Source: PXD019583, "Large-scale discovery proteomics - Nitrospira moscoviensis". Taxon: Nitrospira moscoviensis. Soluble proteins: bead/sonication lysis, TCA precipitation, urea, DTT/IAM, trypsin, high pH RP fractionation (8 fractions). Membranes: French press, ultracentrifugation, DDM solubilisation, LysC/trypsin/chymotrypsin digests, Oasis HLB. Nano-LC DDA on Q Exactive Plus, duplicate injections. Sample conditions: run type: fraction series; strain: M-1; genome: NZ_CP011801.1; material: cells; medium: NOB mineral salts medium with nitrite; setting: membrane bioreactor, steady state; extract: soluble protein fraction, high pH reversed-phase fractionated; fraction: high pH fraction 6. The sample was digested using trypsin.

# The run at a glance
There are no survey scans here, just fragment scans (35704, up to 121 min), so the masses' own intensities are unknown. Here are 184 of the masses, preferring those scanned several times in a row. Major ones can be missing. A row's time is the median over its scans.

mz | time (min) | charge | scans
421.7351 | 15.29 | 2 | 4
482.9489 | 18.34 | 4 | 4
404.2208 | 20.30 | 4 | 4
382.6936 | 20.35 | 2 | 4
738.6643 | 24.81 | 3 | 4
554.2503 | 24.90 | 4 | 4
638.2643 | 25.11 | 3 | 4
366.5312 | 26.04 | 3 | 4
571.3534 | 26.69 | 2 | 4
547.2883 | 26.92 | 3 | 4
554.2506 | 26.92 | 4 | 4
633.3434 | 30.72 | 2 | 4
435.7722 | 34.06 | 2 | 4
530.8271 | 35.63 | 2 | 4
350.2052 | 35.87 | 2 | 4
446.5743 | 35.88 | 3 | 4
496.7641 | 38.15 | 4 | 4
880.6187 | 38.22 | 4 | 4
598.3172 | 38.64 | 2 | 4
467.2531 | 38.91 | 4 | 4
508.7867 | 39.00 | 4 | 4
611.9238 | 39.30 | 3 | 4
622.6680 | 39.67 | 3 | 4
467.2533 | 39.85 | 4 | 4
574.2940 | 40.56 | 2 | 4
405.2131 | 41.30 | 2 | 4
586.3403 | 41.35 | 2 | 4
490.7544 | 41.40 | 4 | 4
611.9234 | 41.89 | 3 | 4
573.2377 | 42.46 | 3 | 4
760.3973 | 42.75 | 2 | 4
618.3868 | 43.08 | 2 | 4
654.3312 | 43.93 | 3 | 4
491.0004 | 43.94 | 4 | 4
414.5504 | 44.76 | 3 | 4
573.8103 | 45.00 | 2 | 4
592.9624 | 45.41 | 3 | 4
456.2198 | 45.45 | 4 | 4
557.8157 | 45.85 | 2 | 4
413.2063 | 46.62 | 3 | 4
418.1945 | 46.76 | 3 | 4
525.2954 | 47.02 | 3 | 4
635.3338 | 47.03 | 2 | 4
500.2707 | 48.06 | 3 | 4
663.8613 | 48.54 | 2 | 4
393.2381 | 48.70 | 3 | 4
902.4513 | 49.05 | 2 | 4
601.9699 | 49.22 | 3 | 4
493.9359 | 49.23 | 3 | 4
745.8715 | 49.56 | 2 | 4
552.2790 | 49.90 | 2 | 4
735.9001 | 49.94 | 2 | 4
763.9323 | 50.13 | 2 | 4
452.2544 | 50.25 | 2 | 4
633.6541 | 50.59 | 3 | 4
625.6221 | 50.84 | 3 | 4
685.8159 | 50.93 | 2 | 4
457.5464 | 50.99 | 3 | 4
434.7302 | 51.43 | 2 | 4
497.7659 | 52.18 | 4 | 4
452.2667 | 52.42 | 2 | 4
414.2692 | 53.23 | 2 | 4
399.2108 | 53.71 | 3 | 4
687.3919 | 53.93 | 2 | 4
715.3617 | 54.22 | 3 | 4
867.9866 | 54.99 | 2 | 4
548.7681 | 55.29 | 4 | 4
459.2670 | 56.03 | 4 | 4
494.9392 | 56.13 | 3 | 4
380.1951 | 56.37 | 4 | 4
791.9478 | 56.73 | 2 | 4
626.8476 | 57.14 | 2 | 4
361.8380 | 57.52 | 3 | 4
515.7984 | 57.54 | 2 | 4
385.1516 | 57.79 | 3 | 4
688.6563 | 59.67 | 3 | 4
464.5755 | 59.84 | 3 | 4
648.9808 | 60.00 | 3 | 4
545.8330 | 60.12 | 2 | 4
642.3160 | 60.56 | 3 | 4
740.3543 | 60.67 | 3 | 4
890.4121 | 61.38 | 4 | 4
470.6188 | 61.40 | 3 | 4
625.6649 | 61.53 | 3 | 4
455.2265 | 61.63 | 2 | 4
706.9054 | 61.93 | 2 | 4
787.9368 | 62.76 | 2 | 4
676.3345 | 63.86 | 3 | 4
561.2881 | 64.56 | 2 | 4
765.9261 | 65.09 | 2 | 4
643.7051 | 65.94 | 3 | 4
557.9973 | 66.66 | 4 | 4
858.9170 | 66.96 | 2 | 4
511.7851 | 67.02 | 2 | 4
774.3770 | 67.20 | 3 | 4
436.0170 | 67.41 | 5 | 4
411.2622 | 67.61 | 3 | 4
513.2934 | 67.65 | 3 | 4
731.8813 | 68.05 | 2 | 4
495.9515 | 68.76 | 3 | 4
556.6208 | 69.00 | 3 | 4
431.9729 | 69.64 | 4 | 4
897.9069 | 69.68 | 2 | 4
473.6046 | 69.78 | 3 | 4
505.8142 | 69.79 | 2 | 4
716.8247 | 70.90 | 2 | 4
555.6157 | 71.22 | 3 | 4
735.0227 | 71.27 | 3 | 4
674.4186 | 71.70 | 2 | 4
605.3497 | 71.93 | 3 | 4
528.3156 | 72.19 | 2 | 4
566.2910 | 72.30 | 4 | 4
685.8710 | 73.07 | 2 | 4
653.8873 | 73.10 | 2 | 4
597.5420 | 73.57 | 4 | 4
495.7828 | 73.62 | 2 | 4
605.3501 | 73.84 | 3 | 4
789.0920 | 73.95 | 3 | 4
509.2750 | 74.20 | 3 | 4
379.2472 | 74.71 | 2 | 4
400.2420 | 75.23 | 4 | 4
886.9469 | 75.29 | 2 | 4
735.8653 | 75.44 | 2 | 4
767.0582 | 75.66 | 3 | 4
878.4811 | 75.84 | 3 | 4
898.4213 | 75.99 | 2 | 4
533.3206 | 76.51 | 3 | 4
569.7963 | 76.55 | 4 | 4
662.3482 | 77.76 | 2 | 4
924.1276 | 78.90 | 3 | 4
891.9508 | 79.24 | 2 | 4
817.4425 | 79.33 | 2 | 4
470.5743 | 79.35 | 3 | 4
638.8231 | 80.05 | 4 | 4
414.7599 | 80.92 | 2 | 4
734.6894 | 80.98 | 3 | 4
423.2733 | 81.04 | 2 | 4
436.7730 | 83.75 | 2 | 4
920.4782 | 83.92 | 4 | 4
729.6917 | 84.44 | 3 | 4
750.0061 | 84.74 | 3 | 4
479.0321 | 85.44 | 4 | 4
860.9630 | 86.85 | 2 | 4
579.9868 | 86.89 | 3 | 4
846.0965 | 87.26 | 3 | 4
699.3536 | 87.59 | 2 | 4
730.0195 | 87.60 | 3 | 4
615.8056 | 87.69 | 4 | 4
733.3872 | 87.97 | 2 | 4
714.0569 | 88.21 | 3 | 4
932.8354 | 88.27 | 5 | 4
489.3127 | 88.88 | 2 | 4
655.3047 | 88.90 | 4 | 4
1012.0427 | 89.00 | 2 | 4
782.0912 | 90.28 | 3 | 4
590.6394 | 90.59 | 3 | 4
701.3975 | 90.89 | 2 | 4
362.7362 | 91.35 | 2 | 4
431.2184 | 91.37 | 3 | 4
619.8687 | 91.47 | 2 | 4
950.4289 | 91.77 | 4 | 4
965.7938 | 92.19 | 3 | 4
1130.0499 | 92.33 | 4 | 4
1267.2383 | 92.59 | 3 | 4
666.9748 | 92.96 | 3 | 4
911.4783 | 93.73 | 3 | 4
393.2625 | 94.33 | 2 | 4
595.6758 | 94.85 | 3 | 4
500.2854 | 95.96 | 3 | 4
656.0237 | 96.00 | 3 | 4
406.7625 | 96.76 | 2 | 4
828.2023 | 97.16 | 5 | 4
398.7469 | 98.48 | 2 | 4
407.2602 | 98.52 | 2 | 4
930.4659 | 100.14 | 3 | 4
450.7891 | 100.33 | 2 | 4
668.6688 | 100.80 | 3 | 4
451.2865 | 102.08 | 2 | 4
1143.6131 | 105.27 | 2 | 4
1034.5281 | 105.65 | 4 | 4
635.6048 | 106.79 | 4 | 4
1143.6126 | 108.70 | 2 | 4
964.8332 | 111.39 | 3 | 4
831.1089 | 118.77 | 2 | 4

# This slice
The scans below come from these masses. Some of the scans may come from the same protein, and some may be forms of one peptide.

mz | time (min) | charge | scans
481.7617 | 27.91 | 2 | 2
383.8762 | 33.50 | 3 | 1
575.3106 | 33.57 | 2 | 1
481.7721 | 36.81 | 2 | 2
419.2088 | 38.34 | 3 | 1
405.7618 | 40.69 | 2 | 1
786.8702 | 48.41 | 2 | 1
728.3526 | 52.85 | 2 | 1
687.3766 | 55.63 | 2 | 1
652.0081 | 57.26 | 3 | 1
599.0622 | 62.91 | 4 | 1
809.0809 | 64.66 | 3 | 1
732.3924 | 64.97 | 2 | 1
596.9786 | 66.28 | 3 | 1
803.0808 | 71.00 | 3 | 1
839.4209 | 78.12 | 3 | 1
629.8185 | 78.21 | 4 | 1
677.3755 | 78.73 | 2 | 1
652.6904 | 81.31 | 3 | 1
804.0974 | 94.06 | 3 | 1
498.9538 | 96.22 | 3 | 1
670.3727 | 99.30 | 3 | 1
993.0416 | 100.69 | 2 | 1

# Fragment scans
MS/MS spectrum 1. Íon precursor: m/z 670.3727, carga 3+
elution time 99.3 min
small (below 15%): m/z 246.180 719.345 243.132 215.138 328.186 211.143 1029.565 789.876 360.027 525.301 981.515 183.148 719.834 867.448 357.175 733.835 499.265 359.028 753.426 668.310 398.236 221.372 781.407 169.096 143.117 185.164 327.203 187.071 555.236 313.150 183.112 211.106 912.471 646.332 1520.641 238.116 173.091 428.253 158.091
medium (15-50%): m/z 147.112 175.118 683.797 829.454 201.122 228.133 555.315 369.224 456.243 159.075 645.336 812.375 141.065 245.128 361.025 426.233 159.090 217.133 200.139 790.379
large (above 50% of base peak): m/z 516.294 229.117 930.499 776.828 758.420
Proposed sequence: VEVQVPASGLVTALEPIMR (near certain, 99%)
From: Alpha,alpha-trehalose-phosphate synthase (UDP-forming) (NITMOv2_2494, A0A0K2GE99)
Peak labels: y1 +R 175.12; y4 +PIM 516.29; y5 +E 645.34; y6 +L 758.42; y7 +A 829.45; y8 +T 930.50; y9 +V 1029.57; b2 +VE 229.12; b3 +V 328.19; b4 +Q 456.24; b5 +V 555.32; b9 867.45; y1-NH3 158.09; y4-NH3 499.27; b2-H2O 211.11; a2 201.12; int(AS-H2O) 141.07; int(AS) 159.08; int(PA) 169.10; int(TA) 173.09; int(PI-CO) 183.15; int(VQ-CO) 200.14; int(PI) 211.14; int(LE-CO) 215.14; int(VQ) 228.13; int(LE) 243.13; int(PASG) 313.15; int(VQV) 327.20; int(EVQ) 357.18; int(PASGL) 426.23; int(PASGLV) 525.30

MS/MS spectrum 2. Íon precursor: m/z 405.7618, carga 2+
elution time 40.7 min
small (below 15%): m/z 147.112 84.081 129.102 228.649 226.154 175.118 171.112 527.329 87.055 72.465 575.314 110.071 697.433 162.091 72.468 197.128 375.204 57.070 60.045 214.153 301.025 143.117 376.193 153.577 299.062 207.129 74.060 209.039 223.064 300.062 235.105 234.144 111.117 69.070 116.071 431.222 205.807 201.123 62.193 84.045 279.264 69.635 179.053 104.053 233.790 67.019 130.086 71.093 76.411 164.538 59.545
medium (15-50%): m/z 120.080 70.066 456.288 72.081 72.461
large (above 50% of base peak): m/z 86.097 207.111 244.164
Proposed sequence: LGLAPLAR (very likely, 95%)
From: Acetyl-CoA acetyltransferase (atoB, A0A0K2G6M4)
Peak labels: y1 +R 175.12; y4 +PLA 456.29; y4(2+) 228.65; y5 +A 527.33; y7 +GL 697.43; b2 +LG 171.11; a2 143.12; P immonium 70.07; L/I immonium 86.10

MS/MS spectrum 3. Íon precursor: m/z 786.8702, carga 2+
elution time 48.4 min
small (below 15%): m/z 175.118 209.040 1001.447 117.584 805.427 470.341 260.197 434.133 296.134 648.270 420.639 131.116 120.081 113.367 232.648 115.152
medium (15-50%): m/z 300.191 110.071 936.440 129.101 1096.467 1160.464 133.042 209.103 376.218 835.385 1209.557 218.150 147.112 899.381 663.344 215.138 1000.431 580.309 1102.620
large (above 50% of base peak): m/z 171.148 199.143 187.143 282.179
Proposed sequence: VVTLC(cam)TGDM(ox)GFSAAK (near certain, 99%)
From: Serine--tRNA ligase (serS, A0A0K2GAW0)
Peak labels: y1 +K 147.11; y2 +A 218.15; y4 +SA 376.22; y6 +GF 580.31; y9 +GDM(ox) 899.38; y10 +T 1000.43; y11 +C(cam) 1160.46; b2 +VV 199.14; b3 +T 300.19; y1-H2O 129.10; y7-CH4SO 663.34; y9-CH4SO 835.39; y10-CH4SO 936.44; y11-CH4SO 1096.47; b3-H2O 282.18; a2 171.15; int(TL-CO) 187.14; int(TL) 215.14; int(C(cam)TGD) 434.13; F immonium 120.08; C(cam) immonium 133.04

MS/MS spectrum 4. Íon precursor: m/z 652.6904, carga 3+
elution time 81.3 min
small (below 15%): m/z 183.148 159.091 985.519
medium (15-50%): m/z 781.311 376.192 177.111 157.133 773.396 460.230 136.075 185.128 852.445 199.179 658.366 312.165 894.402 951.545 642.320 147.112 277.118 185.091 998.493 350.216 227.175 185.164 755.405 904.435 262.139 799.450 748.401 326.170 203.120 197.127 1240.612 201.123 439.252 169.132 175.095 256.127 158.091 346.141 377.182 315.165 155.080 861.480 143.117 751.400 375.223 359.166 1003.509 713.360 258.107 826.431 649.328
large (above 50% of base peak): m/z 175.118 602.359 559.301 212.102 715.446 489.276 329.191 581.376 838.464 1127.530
Proposed sequence: ILHDYLAGDEIIILSNR isolated at M+1 (near certain, 99%)
From: Alpha,alpha-trehalose-phosphate synthase (UDP-forming) (NITMOv2_2494, A0A0K2GE99)
Peak labels: y1 +R 175.12; y3 +SN 376.19; y4 +L 489.28; y5 +I 602.36; y6 +I 715.45; b2 +IL 227.18; b5 +HDY 642.32; b6 +L 755.41; b9 +AGD 998.49; b10 +E 1127.53; b11 +I 1240.61; y1-NH3 158.09; y3-NH3 359.17; a2 199.18; int(LSN) 315.17; Y immonium 136.08

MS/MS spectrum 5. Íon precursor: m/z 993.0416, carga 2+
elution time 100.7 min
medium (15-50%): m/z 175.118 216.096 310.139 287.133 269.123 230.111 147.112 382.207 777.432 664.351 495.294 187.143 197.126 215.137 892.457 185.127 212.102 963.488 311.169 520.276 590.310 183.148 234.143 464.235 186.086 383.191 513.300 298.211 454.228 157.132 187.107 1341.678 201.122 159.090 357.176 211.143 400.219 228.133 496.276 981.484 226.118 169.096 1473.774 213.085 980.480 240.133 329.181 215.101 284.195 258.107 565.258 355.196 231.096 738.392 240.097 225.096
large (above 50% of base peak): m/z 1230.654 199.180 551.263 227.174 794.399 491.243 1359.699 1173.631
Proposed sequence: LIANTIEGPLADLLSTESK (near certain, 99%)
From: Alpha,alpha-trehalose-phosphate synthase (UDP-forming) (NITMOv2_2494, A0A0K2GE99)
Peak labels: y1 +K 147.11; y2 +S 234.14; y4 +TE 464.24; y5 +S 551.26; y6 +L 664.35; y7 +L 777.43; y8 +D 892.46; y9 +A 963.49; y11 +PL 1173.63; y12 +G 1230.65; y13 +E 1359.70; b2 +LI 227.17; b3 +A 298.21; b5 +NT 513.30; y13-H2O 1341.68; b5-H2O 495.29; b5-NH3 496.28; a2 199.18; int(ANT-H2O) 269.12; int(ANT) 287.13; int(NTI-H2O) 311.17; int(NTI) 329.18; int(IANT) 400.22

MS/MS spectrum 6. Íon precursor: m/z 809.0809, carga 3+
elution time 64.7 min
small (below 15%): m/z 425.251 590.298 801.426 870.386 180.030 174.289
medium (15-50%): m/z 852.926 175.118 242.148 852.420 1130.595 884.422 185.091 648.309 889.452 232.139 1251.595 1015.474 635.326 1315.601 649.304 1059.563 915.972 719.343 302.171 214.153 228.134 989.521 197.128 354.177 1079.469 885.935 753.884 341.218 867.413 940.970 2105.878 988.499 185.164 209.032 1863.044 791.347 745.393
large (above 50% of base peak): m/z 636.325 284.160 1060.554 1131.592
Proposed sequence: TTVLQLPQGAVHVSAVEM(ox)QADGR isolated at M+2 (very likely, 90%)
From: Alpha,alpha-trehalose-phosphate synthase (UDP-forming) (NITMOv2_2494, A0A0K2GE99)
Peak labels: y1 +R 175.12; y2 +G 232.14; y10 1079.47; y12 +HV 1315.60; y17(2+) 884.42; y18(2+) +L 940.97; b3 +TTV 302.17; y10-CH4SO 1015.47; y12-CH4SO 1251.60; y12-H2O(2+) 649.30; y17-CH4SO(2+) 852.42; b2-H2O 185.09; b3-H2O 284.16; int(GAV) 228.13; int(VLQ) 341.22; int(PQGA) 354.18; int(PQGAVH) 590.30; y17-CH4SO(2+) M+1 852.93

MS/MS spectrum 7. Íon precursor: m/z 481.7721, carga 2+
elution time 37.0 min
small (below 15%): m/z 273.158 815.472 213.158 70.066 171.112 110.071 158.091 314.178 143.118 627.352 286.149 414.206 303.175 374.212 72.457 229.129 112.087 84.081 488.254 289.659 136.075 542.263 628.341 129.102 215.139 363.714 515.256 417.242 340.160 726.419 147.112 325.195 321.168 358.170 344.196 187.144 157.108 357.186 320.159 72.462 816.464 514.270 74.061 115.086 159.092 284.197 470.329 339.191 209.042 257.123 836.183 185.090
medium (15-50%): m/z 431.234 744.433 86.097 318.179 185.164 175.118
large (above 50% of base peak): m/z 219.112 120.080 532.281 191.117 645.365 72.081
Proposed sequence: FAVLTGAGAR (near certain, 99%)
From: Serine--tRNA ligase (serS, A0A0K2GAW0)
Peak labels: y1 +R 175.12; y3 +GA 303.18; y4 +A 374.21; y5 +G 431.23; y6 +T 532.28; y7 +L 645.37; y8 +V 744.43; y9 +A 815.47; b2 +FA 219.11; b3 +V 318.18; y1-H2O 157.11; y1-NH3 158.09; y2-NH3 229.13; y3-NH3 286.15; y4-NH3 357.19; y5-NH3 414.21; y6-H2O 514.27; y6-NH3 515.26; y7-H2O 627.35; y7-NH3 628.34; y7-H2O(2+) 314.18; y8-H2O 726.42; y8-H2O(2+) 363.71; a2 191.12; int(AV-CO) 143.12; int(AV) 171.11; int(VL-CO) 185.16; int(LT-CO) 187.14; int(VL) 213.16; int(LT) 215.14; int(GAGA) 257.12; int(AVL) 284.20; V immonium 72.08; T immonium 74.06; L/I immonium 86.10; R-NH3 immonium 112.09; F immonium 120.08

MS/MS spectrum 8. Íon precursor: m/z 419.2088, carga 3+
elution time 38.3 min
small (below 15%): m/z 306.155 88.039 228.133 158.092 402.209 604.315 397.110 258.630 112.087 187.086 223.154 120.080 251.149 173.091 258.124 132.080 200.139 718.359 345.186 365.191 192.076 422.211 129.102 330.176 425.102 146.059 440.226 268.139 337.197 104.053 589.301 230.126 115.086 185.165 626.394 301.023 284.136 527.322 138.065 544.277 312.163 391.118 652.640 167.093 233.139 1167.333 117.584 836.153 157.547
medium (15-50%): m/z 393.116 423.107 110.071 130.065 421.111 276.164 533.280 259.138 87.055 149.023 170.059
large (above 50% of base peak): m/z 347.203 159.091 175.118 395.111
Proposed sequence: no reliable match

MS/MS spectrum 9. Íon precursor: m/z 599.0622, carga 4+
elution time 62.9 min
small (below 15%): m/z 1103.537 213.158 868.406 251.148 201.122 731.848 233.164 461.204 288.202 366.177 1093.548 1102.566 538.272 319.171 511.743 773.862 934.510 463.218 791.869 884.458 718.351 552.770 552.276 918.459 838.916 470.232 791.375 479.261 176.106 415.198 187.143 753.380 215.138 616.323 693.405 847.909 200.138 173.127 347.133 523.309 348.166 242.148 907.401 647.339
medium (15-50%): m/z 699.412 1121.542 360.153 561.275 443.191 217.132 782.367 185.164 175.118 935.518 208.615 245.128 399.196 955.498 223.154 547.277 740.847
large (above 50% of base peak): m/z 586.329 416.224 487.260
Proposed sequence: EVHLHHDGPVPFDTLIVAPGSR (near certain, 99%)
From: NADH:ubiquinone reductase (non-electrogenic) (ndh, A0A0K2GB79)
Peak labels: y1 +R 175.12; y3 +GS 319.17; y4 +P 416.22; y4(2+) 208.62; y5 +A 487.26; y6 +V 586.33; y7 +I 699.41; b3 +EVH 366.18; b4 +L 479.26; b5 +H 616.32; b6 +H 753.38; b7 +D 868.41; b8(2+) +G 463.22; b9(2+) +P 511.74; b10 +V 1121.54; b10(2+) 561.28; b13(2+) +PFD 740.85; b14(2+) +T 791.38; b15(2+) +L 847.91; y2-NH3 245.13; y4-NH3 399.20; y5-NH3 470.23; b3-H2O 348.17; b8-H2O 907.40; b10-H2O 1103.54; b10-H2O(2+) 552.28; b13-H2O(2+) 731.85; b14-H2O(2+) 782.37; b15-H2O(2+) 838.92; a2 201.12; a10 1093.55; int(IV-CO) 185.16; int(TL-CO) 187.14; int(IV) 213.16; int(TL) 215.14; int(HL-CO) 223.15; int(HL) 251.15; int(PFD) 360.15; int(PFDT) 461.20

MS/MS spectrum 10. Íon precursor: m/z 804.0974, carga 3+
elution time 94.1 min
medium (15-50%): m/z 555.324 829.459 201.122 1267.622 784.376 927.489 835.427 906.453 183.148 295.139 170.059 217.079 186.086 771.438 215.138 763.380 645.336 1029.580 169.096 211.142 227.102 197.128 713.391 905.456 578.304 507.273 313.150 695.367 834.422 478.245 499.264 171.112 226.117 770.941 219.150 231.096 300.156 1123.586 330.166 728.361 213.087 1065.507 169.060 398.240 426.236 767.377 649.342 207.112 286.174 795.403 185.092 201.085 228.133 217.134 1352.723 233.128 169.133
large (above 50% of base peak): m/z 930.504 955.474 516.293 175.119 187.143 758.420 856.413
Proposed sequence: EDRVEVQVPASGLVTALEPIMR isolated at M+1 (near certain, 99%)
From: Alpha,alpha-trehalose-phosphate synthase (UDP-forming) (NITMOv2_2494, A0A0K2GE99)
Peak labels: y1 +R 175.12; y4 +PIM 516.29; y5 +E 645.34; y6 +L 758.42; y7 +A 829.46; y8 +T 930.50; y9 +V 1029.58; b6 728.36; b7 +Q 856.41; b8 +V 955.47; b8(2+) 478.25; b12 1267.62; y4-NH3 499.26; a2 217.08; a8 927.49; int(TAL) 286.17; int(PASG) 313.15; int(PASGL) 426.24

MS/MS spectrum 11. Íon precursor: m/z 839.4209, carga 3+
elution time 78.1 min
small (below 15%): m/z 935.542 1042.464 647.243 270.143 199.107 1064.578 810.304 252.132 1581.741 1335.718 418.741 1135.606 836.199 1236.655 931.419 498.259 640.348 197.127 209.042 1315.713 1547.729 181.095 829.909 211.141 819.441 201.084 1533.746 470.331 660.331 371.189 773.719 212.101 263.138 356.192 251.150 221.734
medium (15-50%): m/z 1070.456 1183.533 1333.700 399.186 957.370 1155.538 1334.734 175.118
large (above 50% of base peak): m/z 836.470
Proposed sequence: MRDEDYFLIPTAEVPVTNLHR (near certain, 99%)
From: Serine--tRNA ligase (serS, A0A0K2GAW0)
Peak labels: y1 +R 175.12; y5 640.35; y7 +PV 836.47; y7(2+) 418.74; y8 +V 935.54; y9 +E 1064.58; y10 +A 1135.61; y11 +T 1236.66; y12 +P 1333.70; b5 647.24; b6 +Y 810.30; b7 +F 957.37; b8 +L 1070.46; b9 +I 1183.53; b13 1581.74; y7-NH3 819.44; y12-H2O 1315.71; b2-H2O 270.14; a8 1042.46; a9 1155.54; int(PT-H2O) 181.10; int(VP) 197.13; int(PT) 199.11; int(AE) 201.08; int(IP) 211.14; int(LH) 251.15; int(PTAE) 399.19

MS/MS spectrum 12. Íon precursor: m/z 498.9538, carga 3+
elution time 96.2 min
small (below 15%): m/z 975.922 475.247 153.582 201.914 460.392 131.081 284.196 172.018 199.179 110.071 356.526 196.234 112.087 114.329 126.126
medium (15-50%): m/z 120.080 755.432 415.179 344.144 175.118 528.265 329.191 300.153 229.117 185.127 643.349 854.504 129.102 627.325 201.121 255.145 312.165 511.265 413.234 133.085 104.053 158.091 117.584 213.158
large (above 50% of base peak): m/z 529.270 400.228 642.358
Proposed sequence: LDDLAIVLIEAGPR (near certain, 99%)
From: NADH:ubiquinone reductase (non-electrogenic) (ndh, A0A0K2GB79)
Peak labels: y1 +R 175.12; y3 +GP 329.19; y4 +A 400.23; y5 +E 529.27; y6 +I 642.36; y7 +L 755.43; y8 +V 854.50; b2 +LD 229.12; b3 +D 344.14; b5 +LA 528.27; y1-NH3 158.09; y2-NH3 255.15; y3-NH3 312.17; y5-H2O 511.27; a2 201.12; int(LA) 185.13; int(IV) 213.16; int(AIV) 284.20; int(DLA) 300.15; int(DLAI) 413.23; int(DDLA) 415.18; R-NH3 immonium 112.09

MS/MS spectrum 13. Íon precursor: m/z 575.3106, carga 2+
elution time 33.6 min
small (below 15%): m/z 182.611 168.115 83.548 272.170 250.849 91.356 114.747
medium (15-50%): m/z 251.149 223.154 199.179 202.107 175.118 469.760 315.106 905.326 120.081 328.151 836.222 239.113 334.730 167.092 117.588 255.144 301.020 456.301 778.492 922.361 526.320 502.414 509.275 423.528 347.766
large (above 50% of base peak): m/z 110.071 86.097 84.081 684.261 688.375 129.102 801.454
Proposed sequence: NPHLMTLAPR (near certain, 99%)
From: Putative Hydrolase, alpha/beta fold family (NITMOv2_0807, A0A0K2G9G1)
Peak labels: y1 +R 175.12; y2 +P 272.17; y4 +LA 456.30; y6 +MT 688.38; y7 +L 801.45; y8(2+) +H 469.76; y2-NH3 255.14; y9-H2O(2+) 509.28; L/I immonium 86.10; H immonium 110.07

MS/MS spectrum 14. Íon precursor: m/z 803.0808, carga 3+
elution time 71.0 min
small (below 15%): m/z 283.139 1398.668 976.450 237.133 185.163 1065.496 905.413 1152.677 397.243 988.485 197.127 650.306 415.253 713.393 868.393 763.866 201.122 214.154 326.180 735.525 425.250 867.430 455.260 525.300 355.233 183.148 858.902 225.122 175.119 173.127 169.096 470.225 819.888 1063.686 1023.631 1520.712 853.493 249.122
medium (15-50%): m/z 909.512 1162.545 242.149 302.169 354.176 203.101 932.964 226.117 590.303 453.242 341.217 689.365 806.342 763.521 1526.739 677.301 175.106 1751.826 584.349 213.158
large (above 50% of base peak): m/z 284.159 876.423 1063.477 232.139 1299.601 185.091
Proposed sequence: TTVLQLPQGAVHVSAVEMQADGR (near certain, 99%)
From: Alpha,alpha-trehalose-phosphate synthase (UDP-forming) (NITMOv2_2494, A0A0K2GE99)
Peak labels: y1 +R 175.12; y2 +G 232.14; y6 677.30; y7 +E 806.34; y8 +V 905.41; y9 +A 976.45; y10 +S 1063.48; y11 +V 1162.55; y12 +H 1299.60; y12(2+) 650.31; y13 +V 1398.67; y15 +GA 1526.74; y15(2+) 763.87; y17 +PQ 1751.83; y17(2+) 876.42; y18(2+) +L 932.96; b2 +TT 203.10; b3 +V 302.17; b4 +L 415.25; y19-NH3(2+) 988.49; b2-H2O 185.09; b3-H2O 284.16; b4-H2O 397.24; b5-H2O 525.30; a2 175.11; int(TV-CO) 173.13; int(VL-CO) 185.16; int(TV) 201.12; int(VL) 213.16; int(LQ-CO) 214.15; int(PQ) 226.12; int(VH) 237.13; int(LQ) 242.15; int(PQG) 283.14; int(VLQ) 341.22; int(PQGA) 354.18; int(LQL) 355.23; int(PQGAV) 453.24; int(PQGAVH) 590.30

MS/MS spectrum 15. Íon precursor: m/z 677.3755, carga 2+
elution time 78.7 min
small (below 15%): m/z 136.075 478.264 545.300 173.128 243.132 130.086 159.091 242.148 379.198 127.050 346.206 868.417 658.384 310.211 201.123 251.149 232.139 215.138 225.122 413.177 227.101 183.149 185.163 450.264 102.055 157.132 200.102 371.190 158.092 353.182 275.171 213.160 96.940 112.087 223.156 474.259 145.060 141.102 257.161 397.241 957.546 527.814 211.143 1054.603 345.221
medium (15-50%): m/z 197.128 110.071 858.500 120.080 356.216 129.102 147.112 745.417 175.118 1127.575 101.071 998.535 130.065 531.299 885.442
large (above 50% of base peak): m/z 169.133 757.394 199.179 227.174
Proposed sequence: LLELQPEWIGR (near certain, 99%)
From: Alpha,alpha-trehalose-phosphate synthase (UDP-forming) (NITMOv2_2494, A0A0K2GE99)
Peak labels: y1 +R 175.12; y2 +G 232.14; y3 +I 345.22; y4 +W 531.30; y6 +PE 757.39; y6(2+) 379.20; y7 +Q 885.44; y8 +L 998.54; y9 +E 1127.58; b2 +LL 227.17; b3 +E 356.22; y1-NH3 158.09; y7-NH3 868.42; a2 199.18; int(ELQ-H2O) 353.18; int(ELQ) 371.19; int(PEW) 413.18; Q immonium 101.07; E immonium 102.06; R-NH3 immonium 112.09; W immonium 159.09
Probable co-eluting peptide: QAVPVLSLAQAQK, charge 2, m/z 676.90; its peaks: y1 147.11; b2 200.10; y2 275.17; y3 346.21; y5 545.30; y6 658.38; y7 745.42; y8 858.50

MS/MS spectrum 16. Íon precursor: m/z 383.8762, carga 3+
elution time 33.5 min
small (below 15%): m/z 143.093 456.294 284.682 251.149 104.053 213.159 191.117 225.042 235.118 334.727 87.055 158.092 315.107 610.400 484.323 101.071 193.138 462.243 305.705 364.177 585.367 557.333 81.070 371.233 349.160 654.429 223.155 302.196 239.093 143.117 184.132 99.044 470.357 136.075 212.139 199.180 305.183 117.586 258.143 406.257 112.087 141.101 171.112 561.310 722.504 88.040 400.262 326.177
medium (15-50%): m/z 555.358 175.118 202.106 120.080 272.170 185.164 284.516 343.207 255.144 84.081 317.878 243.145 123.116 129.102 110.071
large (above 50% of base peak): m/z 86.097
Same neutral mass as scan 13, at another charge and at about the same time. Shared peaks include scan 13's y1, y2 and y4.
Proposed sequence: NPHLMTLAPR (near certain, 99%)
From: Putative Hydrolase, alpha/beta fold family (NITMOv2_0807, A0A0K2G9G1)
Peak labels: y1 +R 175.12; y2 +P 272.17; y3 +A 343.21; y4 +L 456.29; y5 +T 557.33; b3 +NPH 349.16; b4 +L 462.24; y1-NH3 158.09; y2-NH3 255.14; y3-NH3 326.18; a1 87.06; L/I immonium 86.10; M immonium 104.05; H immonium 110.07; R-NH3 immonium 112.09

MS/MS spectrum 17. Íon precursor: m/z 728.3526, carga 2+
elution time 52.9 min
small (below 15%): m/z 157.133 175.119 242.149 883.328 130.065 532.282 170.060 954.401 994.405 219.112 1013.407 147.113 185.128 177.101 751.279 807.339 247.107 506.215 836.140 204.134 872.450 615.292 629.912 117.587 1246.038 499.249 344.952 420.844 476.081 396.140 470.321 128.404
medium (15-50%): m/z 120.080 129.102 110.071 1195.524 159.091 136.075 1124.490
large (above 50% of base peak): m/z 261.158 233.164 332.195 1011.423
Proposed sequence: LFAIGFC(cam)DRDNK (near certain, 99%)
From: Alpha,alpha-trehalose-phosphate synthase (UDP-forming) (NITMOv2_2494, A0A0K2GE99)
Peak labels: y1 +K 147.11; y4 +RDN 532.28; y6 +C(cam)D 807.34; y7 +F 954.40; y8 +G 1011.42; y8(2+) 506.22; b2 +LF 261.16; b3 +A 332.20; y1-H2O 129.10; y8-NH3 994.41; a2 233.16; int(AI-CO) 157.13; int(AI) 185.13; int(FA) 219.11; int(AIG) 242.15; F immonium 120.08

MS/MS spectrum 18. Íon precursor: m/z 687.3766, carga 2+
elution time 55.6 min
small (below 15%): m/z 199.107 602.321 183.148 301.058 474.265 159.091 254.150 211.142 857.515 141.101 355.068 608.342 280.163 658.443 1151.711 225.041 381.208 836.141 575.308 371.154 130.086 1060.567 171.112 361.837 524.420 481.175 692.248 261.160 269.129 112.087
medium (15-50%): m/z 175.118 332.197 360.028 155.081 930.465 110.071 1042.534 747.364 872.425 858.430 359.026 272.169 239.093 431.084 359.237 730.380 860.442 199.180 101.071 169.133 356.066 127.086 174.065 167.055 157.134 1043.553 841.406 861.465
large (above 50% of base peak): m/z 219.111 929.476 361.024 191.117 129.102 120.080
Proposed sequence: AFLLAQQQDIAR (near certain, 99%)
From: Uncharacterized protein (NITMOv2_4829, A0A0K2GKP8)
Peak labels: y1 +R 175.12; y3 +IA 359.24; y4 +D 474.27; y5 +Q 602.32; y6 +Q 730.38; y7 +Q 858.43; y8 +A 929.48; b2 +AF 219.11; b3 +L 332.20; y7-NH3 841.41; a2 191.12; Q immonium 101.07; R-NH3 immonium 112.09; F immonium 120.08

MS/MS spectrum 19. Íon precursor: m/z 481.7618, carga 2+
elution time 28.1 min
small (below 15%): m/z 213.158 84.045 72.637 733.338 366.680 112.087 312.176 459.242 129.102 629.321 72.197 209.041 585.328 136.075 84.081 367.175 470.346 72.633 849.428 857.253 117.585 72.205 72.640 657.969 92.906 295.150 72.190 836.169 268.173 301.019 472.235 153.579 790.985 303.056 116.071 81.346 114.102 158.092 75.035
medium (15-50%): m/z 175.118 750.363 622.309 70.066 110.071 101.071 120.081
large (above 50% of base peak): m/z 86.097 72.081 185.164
Proposed sequence: LVQYFHR (near certain, 99%)
From: Alpha,alpha-trehalose-phosphate synthase (UDP-forming) (NITMOv2_2494, A0A0K2GE99)
Peak labels: y1 +R 175.12; y2 +H 312.18; y3 +F 459.24; y4 +Y 622.31; y5 +Q 750.36; y6 +V 849.43; b2 +LV 213.16; y1-NH3 158.09; y2-NH3 295.15; y5-NH3 733.34; y5-NH3(2+) 367.18; a2 185.16; V immonium 72.08; Q-NH3 immonium 84.05; L/I immonium 86.10; Q immonium 101.07; H immonium 110.07; R-NH3 immonium 112.09; F immonium 120.08; Y immonium 136.08

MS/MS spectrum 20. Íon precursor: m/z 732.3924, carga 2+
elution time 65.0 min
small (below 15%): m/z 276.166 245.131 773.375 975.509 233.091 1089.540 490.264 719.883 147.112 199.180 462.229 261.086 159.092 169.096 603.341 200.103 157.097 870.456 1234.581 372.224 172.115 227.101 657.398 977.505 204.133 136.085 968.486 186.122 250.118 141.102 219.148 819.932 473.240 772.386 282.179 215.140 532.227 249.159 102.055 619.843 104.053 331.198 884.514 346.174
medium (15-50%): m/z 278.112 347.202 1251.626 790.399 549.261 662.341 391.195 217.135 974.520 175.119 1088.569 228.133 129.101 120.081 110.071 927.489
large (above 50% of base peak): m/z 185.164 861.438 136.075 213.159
Proposed sequence: VIYNLAQLSDTAR (near certain, 99%)
From: NADH:ubiquinone reductase (non-electrogenic) (ndh, A0A0K2GB79)
Peak labels: y1 +R 175.12; y3 +TA 347.20; y4 +D 462.23; y5 +S 549.26; y6 +L 662.34; y7 +Q 790.40; y8 +A 861.44; y9 +L 974.52; y10 +N 1088.57; y11 +Y 1251.63; b2 +VI 213.16; b4 +YN 490.26; b5 +L 603.34; y5-NH3 532.23; y7-H2O 772.39; y7-NH3 773.38; b4-NH3 473.24; a2 185.16; int(AQ) 200.10; int(NL) 228.13; int(YN-CO) 250.12; int(YN) 278.11; int(IYN) 391.20; Y immonium 136.08

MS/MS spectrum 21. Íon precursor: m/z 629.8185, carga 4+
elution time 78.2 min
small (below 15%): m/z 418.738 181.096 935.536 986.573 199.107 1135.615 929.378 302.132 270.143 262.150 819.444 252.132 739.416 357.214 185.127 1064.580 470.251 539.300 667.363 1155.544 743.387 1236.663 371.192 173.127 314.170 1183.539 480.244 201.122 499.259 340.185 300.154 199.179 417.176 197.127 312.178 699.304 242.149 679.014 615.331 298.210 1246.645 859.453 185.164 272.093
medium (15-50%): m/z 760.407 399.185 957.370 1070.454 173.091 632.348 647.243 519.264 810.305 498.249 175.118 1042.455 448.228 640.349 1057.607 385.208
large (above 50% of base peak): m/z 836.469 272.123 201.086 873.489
Same neutral mass as scan 11, at another charge and at about the same time. Recurring here: scan 11's y1, y5, y7, y7(2+), y8, y9, y10 and y11.
Proposed sequence: MRDEDYFLIPTAEVPVTNLHR (near certain, 99%)
From: Serine--tRNA ligase (serS, A0A0K2GAW0)
Peak labels: y1 +R 175.12; y2 +H 312.18; y4 +NL 539.30; y5 +T 640.35; y6 +V 739.42; y7 +P 836.47; y7(2+) 418.74; y8 +V 935.54; y9 +E 1064.58; y10 +A 1135.62; y11 +T 1236.66; y12(2+) +P 667.36; b5 647.24; b6 +Y 810.31; b7 +F 957.37; b8 +L 1070.45; b9 +I 1183.54; y7-NH3 819.44; a7 929.38; a8 1042.46; a9 1155.54; int(PTA-H2O) 252.13; int(PTA) 270.14; int(AEV) 300.15; int(TAE) 302.13; int(PTAE) 399.19
Probable co-eluting peptide: AEALLQLAWSR, charge 2, m/z 629.35; its peaks: b2 201.09; y2 262.15; b3 272.12; b4 385.21; y3 448.23; y4 519.26; y5 632.35; y6 760.41; y7 873.49; y8 986.57; y9 1057.61

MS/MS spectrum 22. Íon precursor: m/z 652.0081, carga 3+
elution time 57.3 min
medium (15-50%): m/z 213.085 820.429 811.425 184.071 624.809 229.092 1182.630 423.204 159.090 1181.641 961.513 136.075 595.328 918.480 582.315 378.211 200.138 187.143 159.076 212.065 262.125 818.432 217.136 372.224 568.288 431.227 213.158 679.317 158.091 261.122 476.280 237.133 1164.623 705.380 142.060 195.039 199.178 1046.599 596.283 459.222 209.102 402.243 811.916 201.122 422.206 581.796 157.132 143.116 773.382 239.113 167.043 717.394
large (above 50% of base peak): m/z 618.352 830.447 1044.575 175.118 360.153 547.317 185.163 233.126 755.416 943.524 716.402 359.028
Proposed sequence: DAKPDFVHTLNGSGLAVGR (very likely, 90%)
From: Serine--tRNA ligase (serS, A0A0K2GAW0)
Peak labels: y1 +R 175.12; y4 +AVG 402.24; y8 716.40; y9 +N 830.45; y10 +L 943.52; y11 +T 1044.58; y12 +H 1181.64; y16(2+) 820.43; b7 773.38; y1-NH3 158.09; y12-NH3 1164.62; y12-H2O(2+) 582.32; y14-H2O(2+) 705.38; y16-H2O(2+) 811.43; y16-NH3(2+) 811.92; a2 159.08; int(PDF) 360.15; int(PDFV) 459.22; int(PDFVH) 596.28

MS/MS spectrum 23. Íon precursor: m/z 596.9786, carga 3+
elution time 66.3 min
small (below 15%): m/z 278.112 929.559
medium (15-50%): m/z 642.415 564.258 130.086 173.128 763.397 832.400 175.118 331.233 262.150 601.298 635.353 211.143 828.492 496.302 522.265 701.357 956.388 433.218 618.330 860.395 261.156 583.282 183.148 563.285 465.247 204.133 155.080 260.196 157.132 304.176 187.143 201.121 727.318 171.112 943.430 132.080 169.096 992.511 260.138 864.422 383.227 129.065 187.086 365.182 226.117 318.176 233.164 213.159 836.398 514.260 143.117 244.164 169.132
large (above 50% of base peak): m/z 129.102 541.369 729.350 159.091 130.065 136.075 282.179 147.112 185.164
Proposed sequence: LRDESQMTWTPLALK (near certain, 99%)
From: Alpha,alpha-trehalose-phosphate synthase (UDP-forming) (NITMOv2_2494, A0A0K2GE99)
Peak labels: y1 +K 147.11; y2 +L 260.20; y3 +A 331.23; y5 +PL 541.37; y6 +T 642.42; y7 +W 828.49; b4 514.26; b5 +S 601.30; b6 +Q 729.35; b6(2+) 365.18; b7 +M 860.40; y1-H2O 129.10; y1-NH3 130.09; b5-H2O 583.28; b8-H2O 943.43; a6 701.36; a7 832.40; int(PLA) 282.18; int(TPLA) 383.23; W immonium 159.09

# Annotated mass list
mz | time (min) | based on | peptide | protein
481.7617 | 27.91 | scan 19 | LVQYFHR | Alpha,alpha-trehalose-phosphate synthase (UDP-forming) (A0A0K2GE99)
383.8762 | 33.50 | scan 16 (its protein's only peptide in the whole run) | NPHLMTLAPR | Putative Hydrolase, alpha/beta fold family (A0A0K2G9G1) (rests on one peptide)
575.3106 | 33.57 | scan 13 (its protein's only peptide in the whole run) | NPHLMTLAPR | Putative Hydrolase, alpha/beta fold family (A0A0K2G9G1) (rests on one peptide)
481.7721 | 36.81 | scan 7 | FAVLTGAGAR | serS
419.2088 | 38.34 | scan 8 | unknown | -
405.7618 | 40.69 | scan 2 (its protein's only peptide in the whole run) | LGLAPLAR | atoB (rests on one peptide)
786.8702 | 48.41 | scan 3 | VVTLC(cam)TGDM(ox)GFSAAK | serS
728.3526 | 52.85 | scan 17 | LFAIGFC(cam)DRDNK | Alpha,alpha-trehalose-phosphate synthase (UDP-forming) (A0A0K2GE99)
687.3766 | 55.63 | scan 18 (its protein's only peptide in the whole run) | AFLLAQQQDIAR | Uncharacterized protein (A0A0K2GKP8) (rests on one peptide)
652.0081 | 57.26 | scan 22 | DAKPDFVHTLNGSGLAVGR | serS
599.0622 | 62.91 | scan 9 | EVHLHHDGPVPFDTLIVAPGSR | ndh
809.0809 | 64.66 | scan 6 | TTVLQLPQGAVHVSAVEM(ox)QADGR isolated at M+2 | Alpha,alpha-trehalose-phosphate synthase (UDP-forming) (A0A0K2GE99)
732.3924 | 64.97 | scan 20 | VIYNLAQLSDTAR | ndh
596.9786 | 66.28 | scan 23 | LRDESQMTWTPLALK | Alpha,alpha-trehalose-phosphate synthase (UDP-forming) (A0A0K2GE99)
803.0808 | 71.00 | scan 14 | TTVLQLPQGAVHVSAVEMQADGR | Alpha,alpha-trehalose-phosphate synthase (UDP-forming) (A0A0K2GE99)
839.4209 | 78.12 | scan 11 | MRDEDYFLIPTAEVPVTNLHR | serS
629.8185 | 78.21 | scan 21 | MRDEDYFLIPTAEVPVTNLHR | serS
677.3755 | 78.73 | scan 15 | LLELQPEWIGR | Alpha,alpha-trehalose-phosphate synthase (UDP-forming) (A0A0K2GE99)
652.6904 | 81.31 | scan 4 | ILHDYLAGDEIIILSNR isolated at M+1 | Alpha,alpha-trehalose-phosphate synthase (UDP-forming) (A0A0K2GE99)
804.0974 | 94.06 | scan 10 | EDRVEVQVPASGLVTALEPIMR isolated at M+1 | Alpha,alpha-trehalose-phosphate synthase (UDP-forming) (A0A0K2GE99)
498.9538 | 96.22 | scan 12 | LDDLAIVLIEAGPR | ndh
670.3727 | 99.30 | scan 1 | VEVQVPASGLVTALEPIMR | Alpha,alpha-trehalose-phosphate synthase (UDP-forming) (A0A0K2GE99)
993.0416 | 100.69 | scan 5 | LIANTIEGPLADLLSTESK | Alpha,alpha-trehalose-phosphate synthase (UDP-forming) (A0A0K2GE99)

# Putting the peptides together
- Scans 1, 4, 5, 6, 10, 14, 15, 17, 19 and 23: 9 peptides of Alpha,alpha-trehalose-phosphate synthase (UDP-forming) (NITMOv2_2494, A0A0K2GE99). These scans cover residues 44-62, 65-71, 78-89, 114-136, 233-247, 249-265, 274-295 and 553-563 of its 749 residues.
- Scans 3, 7, 11, 21 and 22: 4 peptides of Serine--tRNA ligase (serS, A0A0K2GAW0). These scans cover residues 162-171, 220-240, 318-332 and 375-393 of its 428 residues.
- Scans 9, 12 and 20: 3 peptides of NADH:ubiquinone reductase (non-electrogenic) (ndh, A0A0K2GB79). These scans cover residues 85-106, 184-197 and 401-413 of its 418 residues.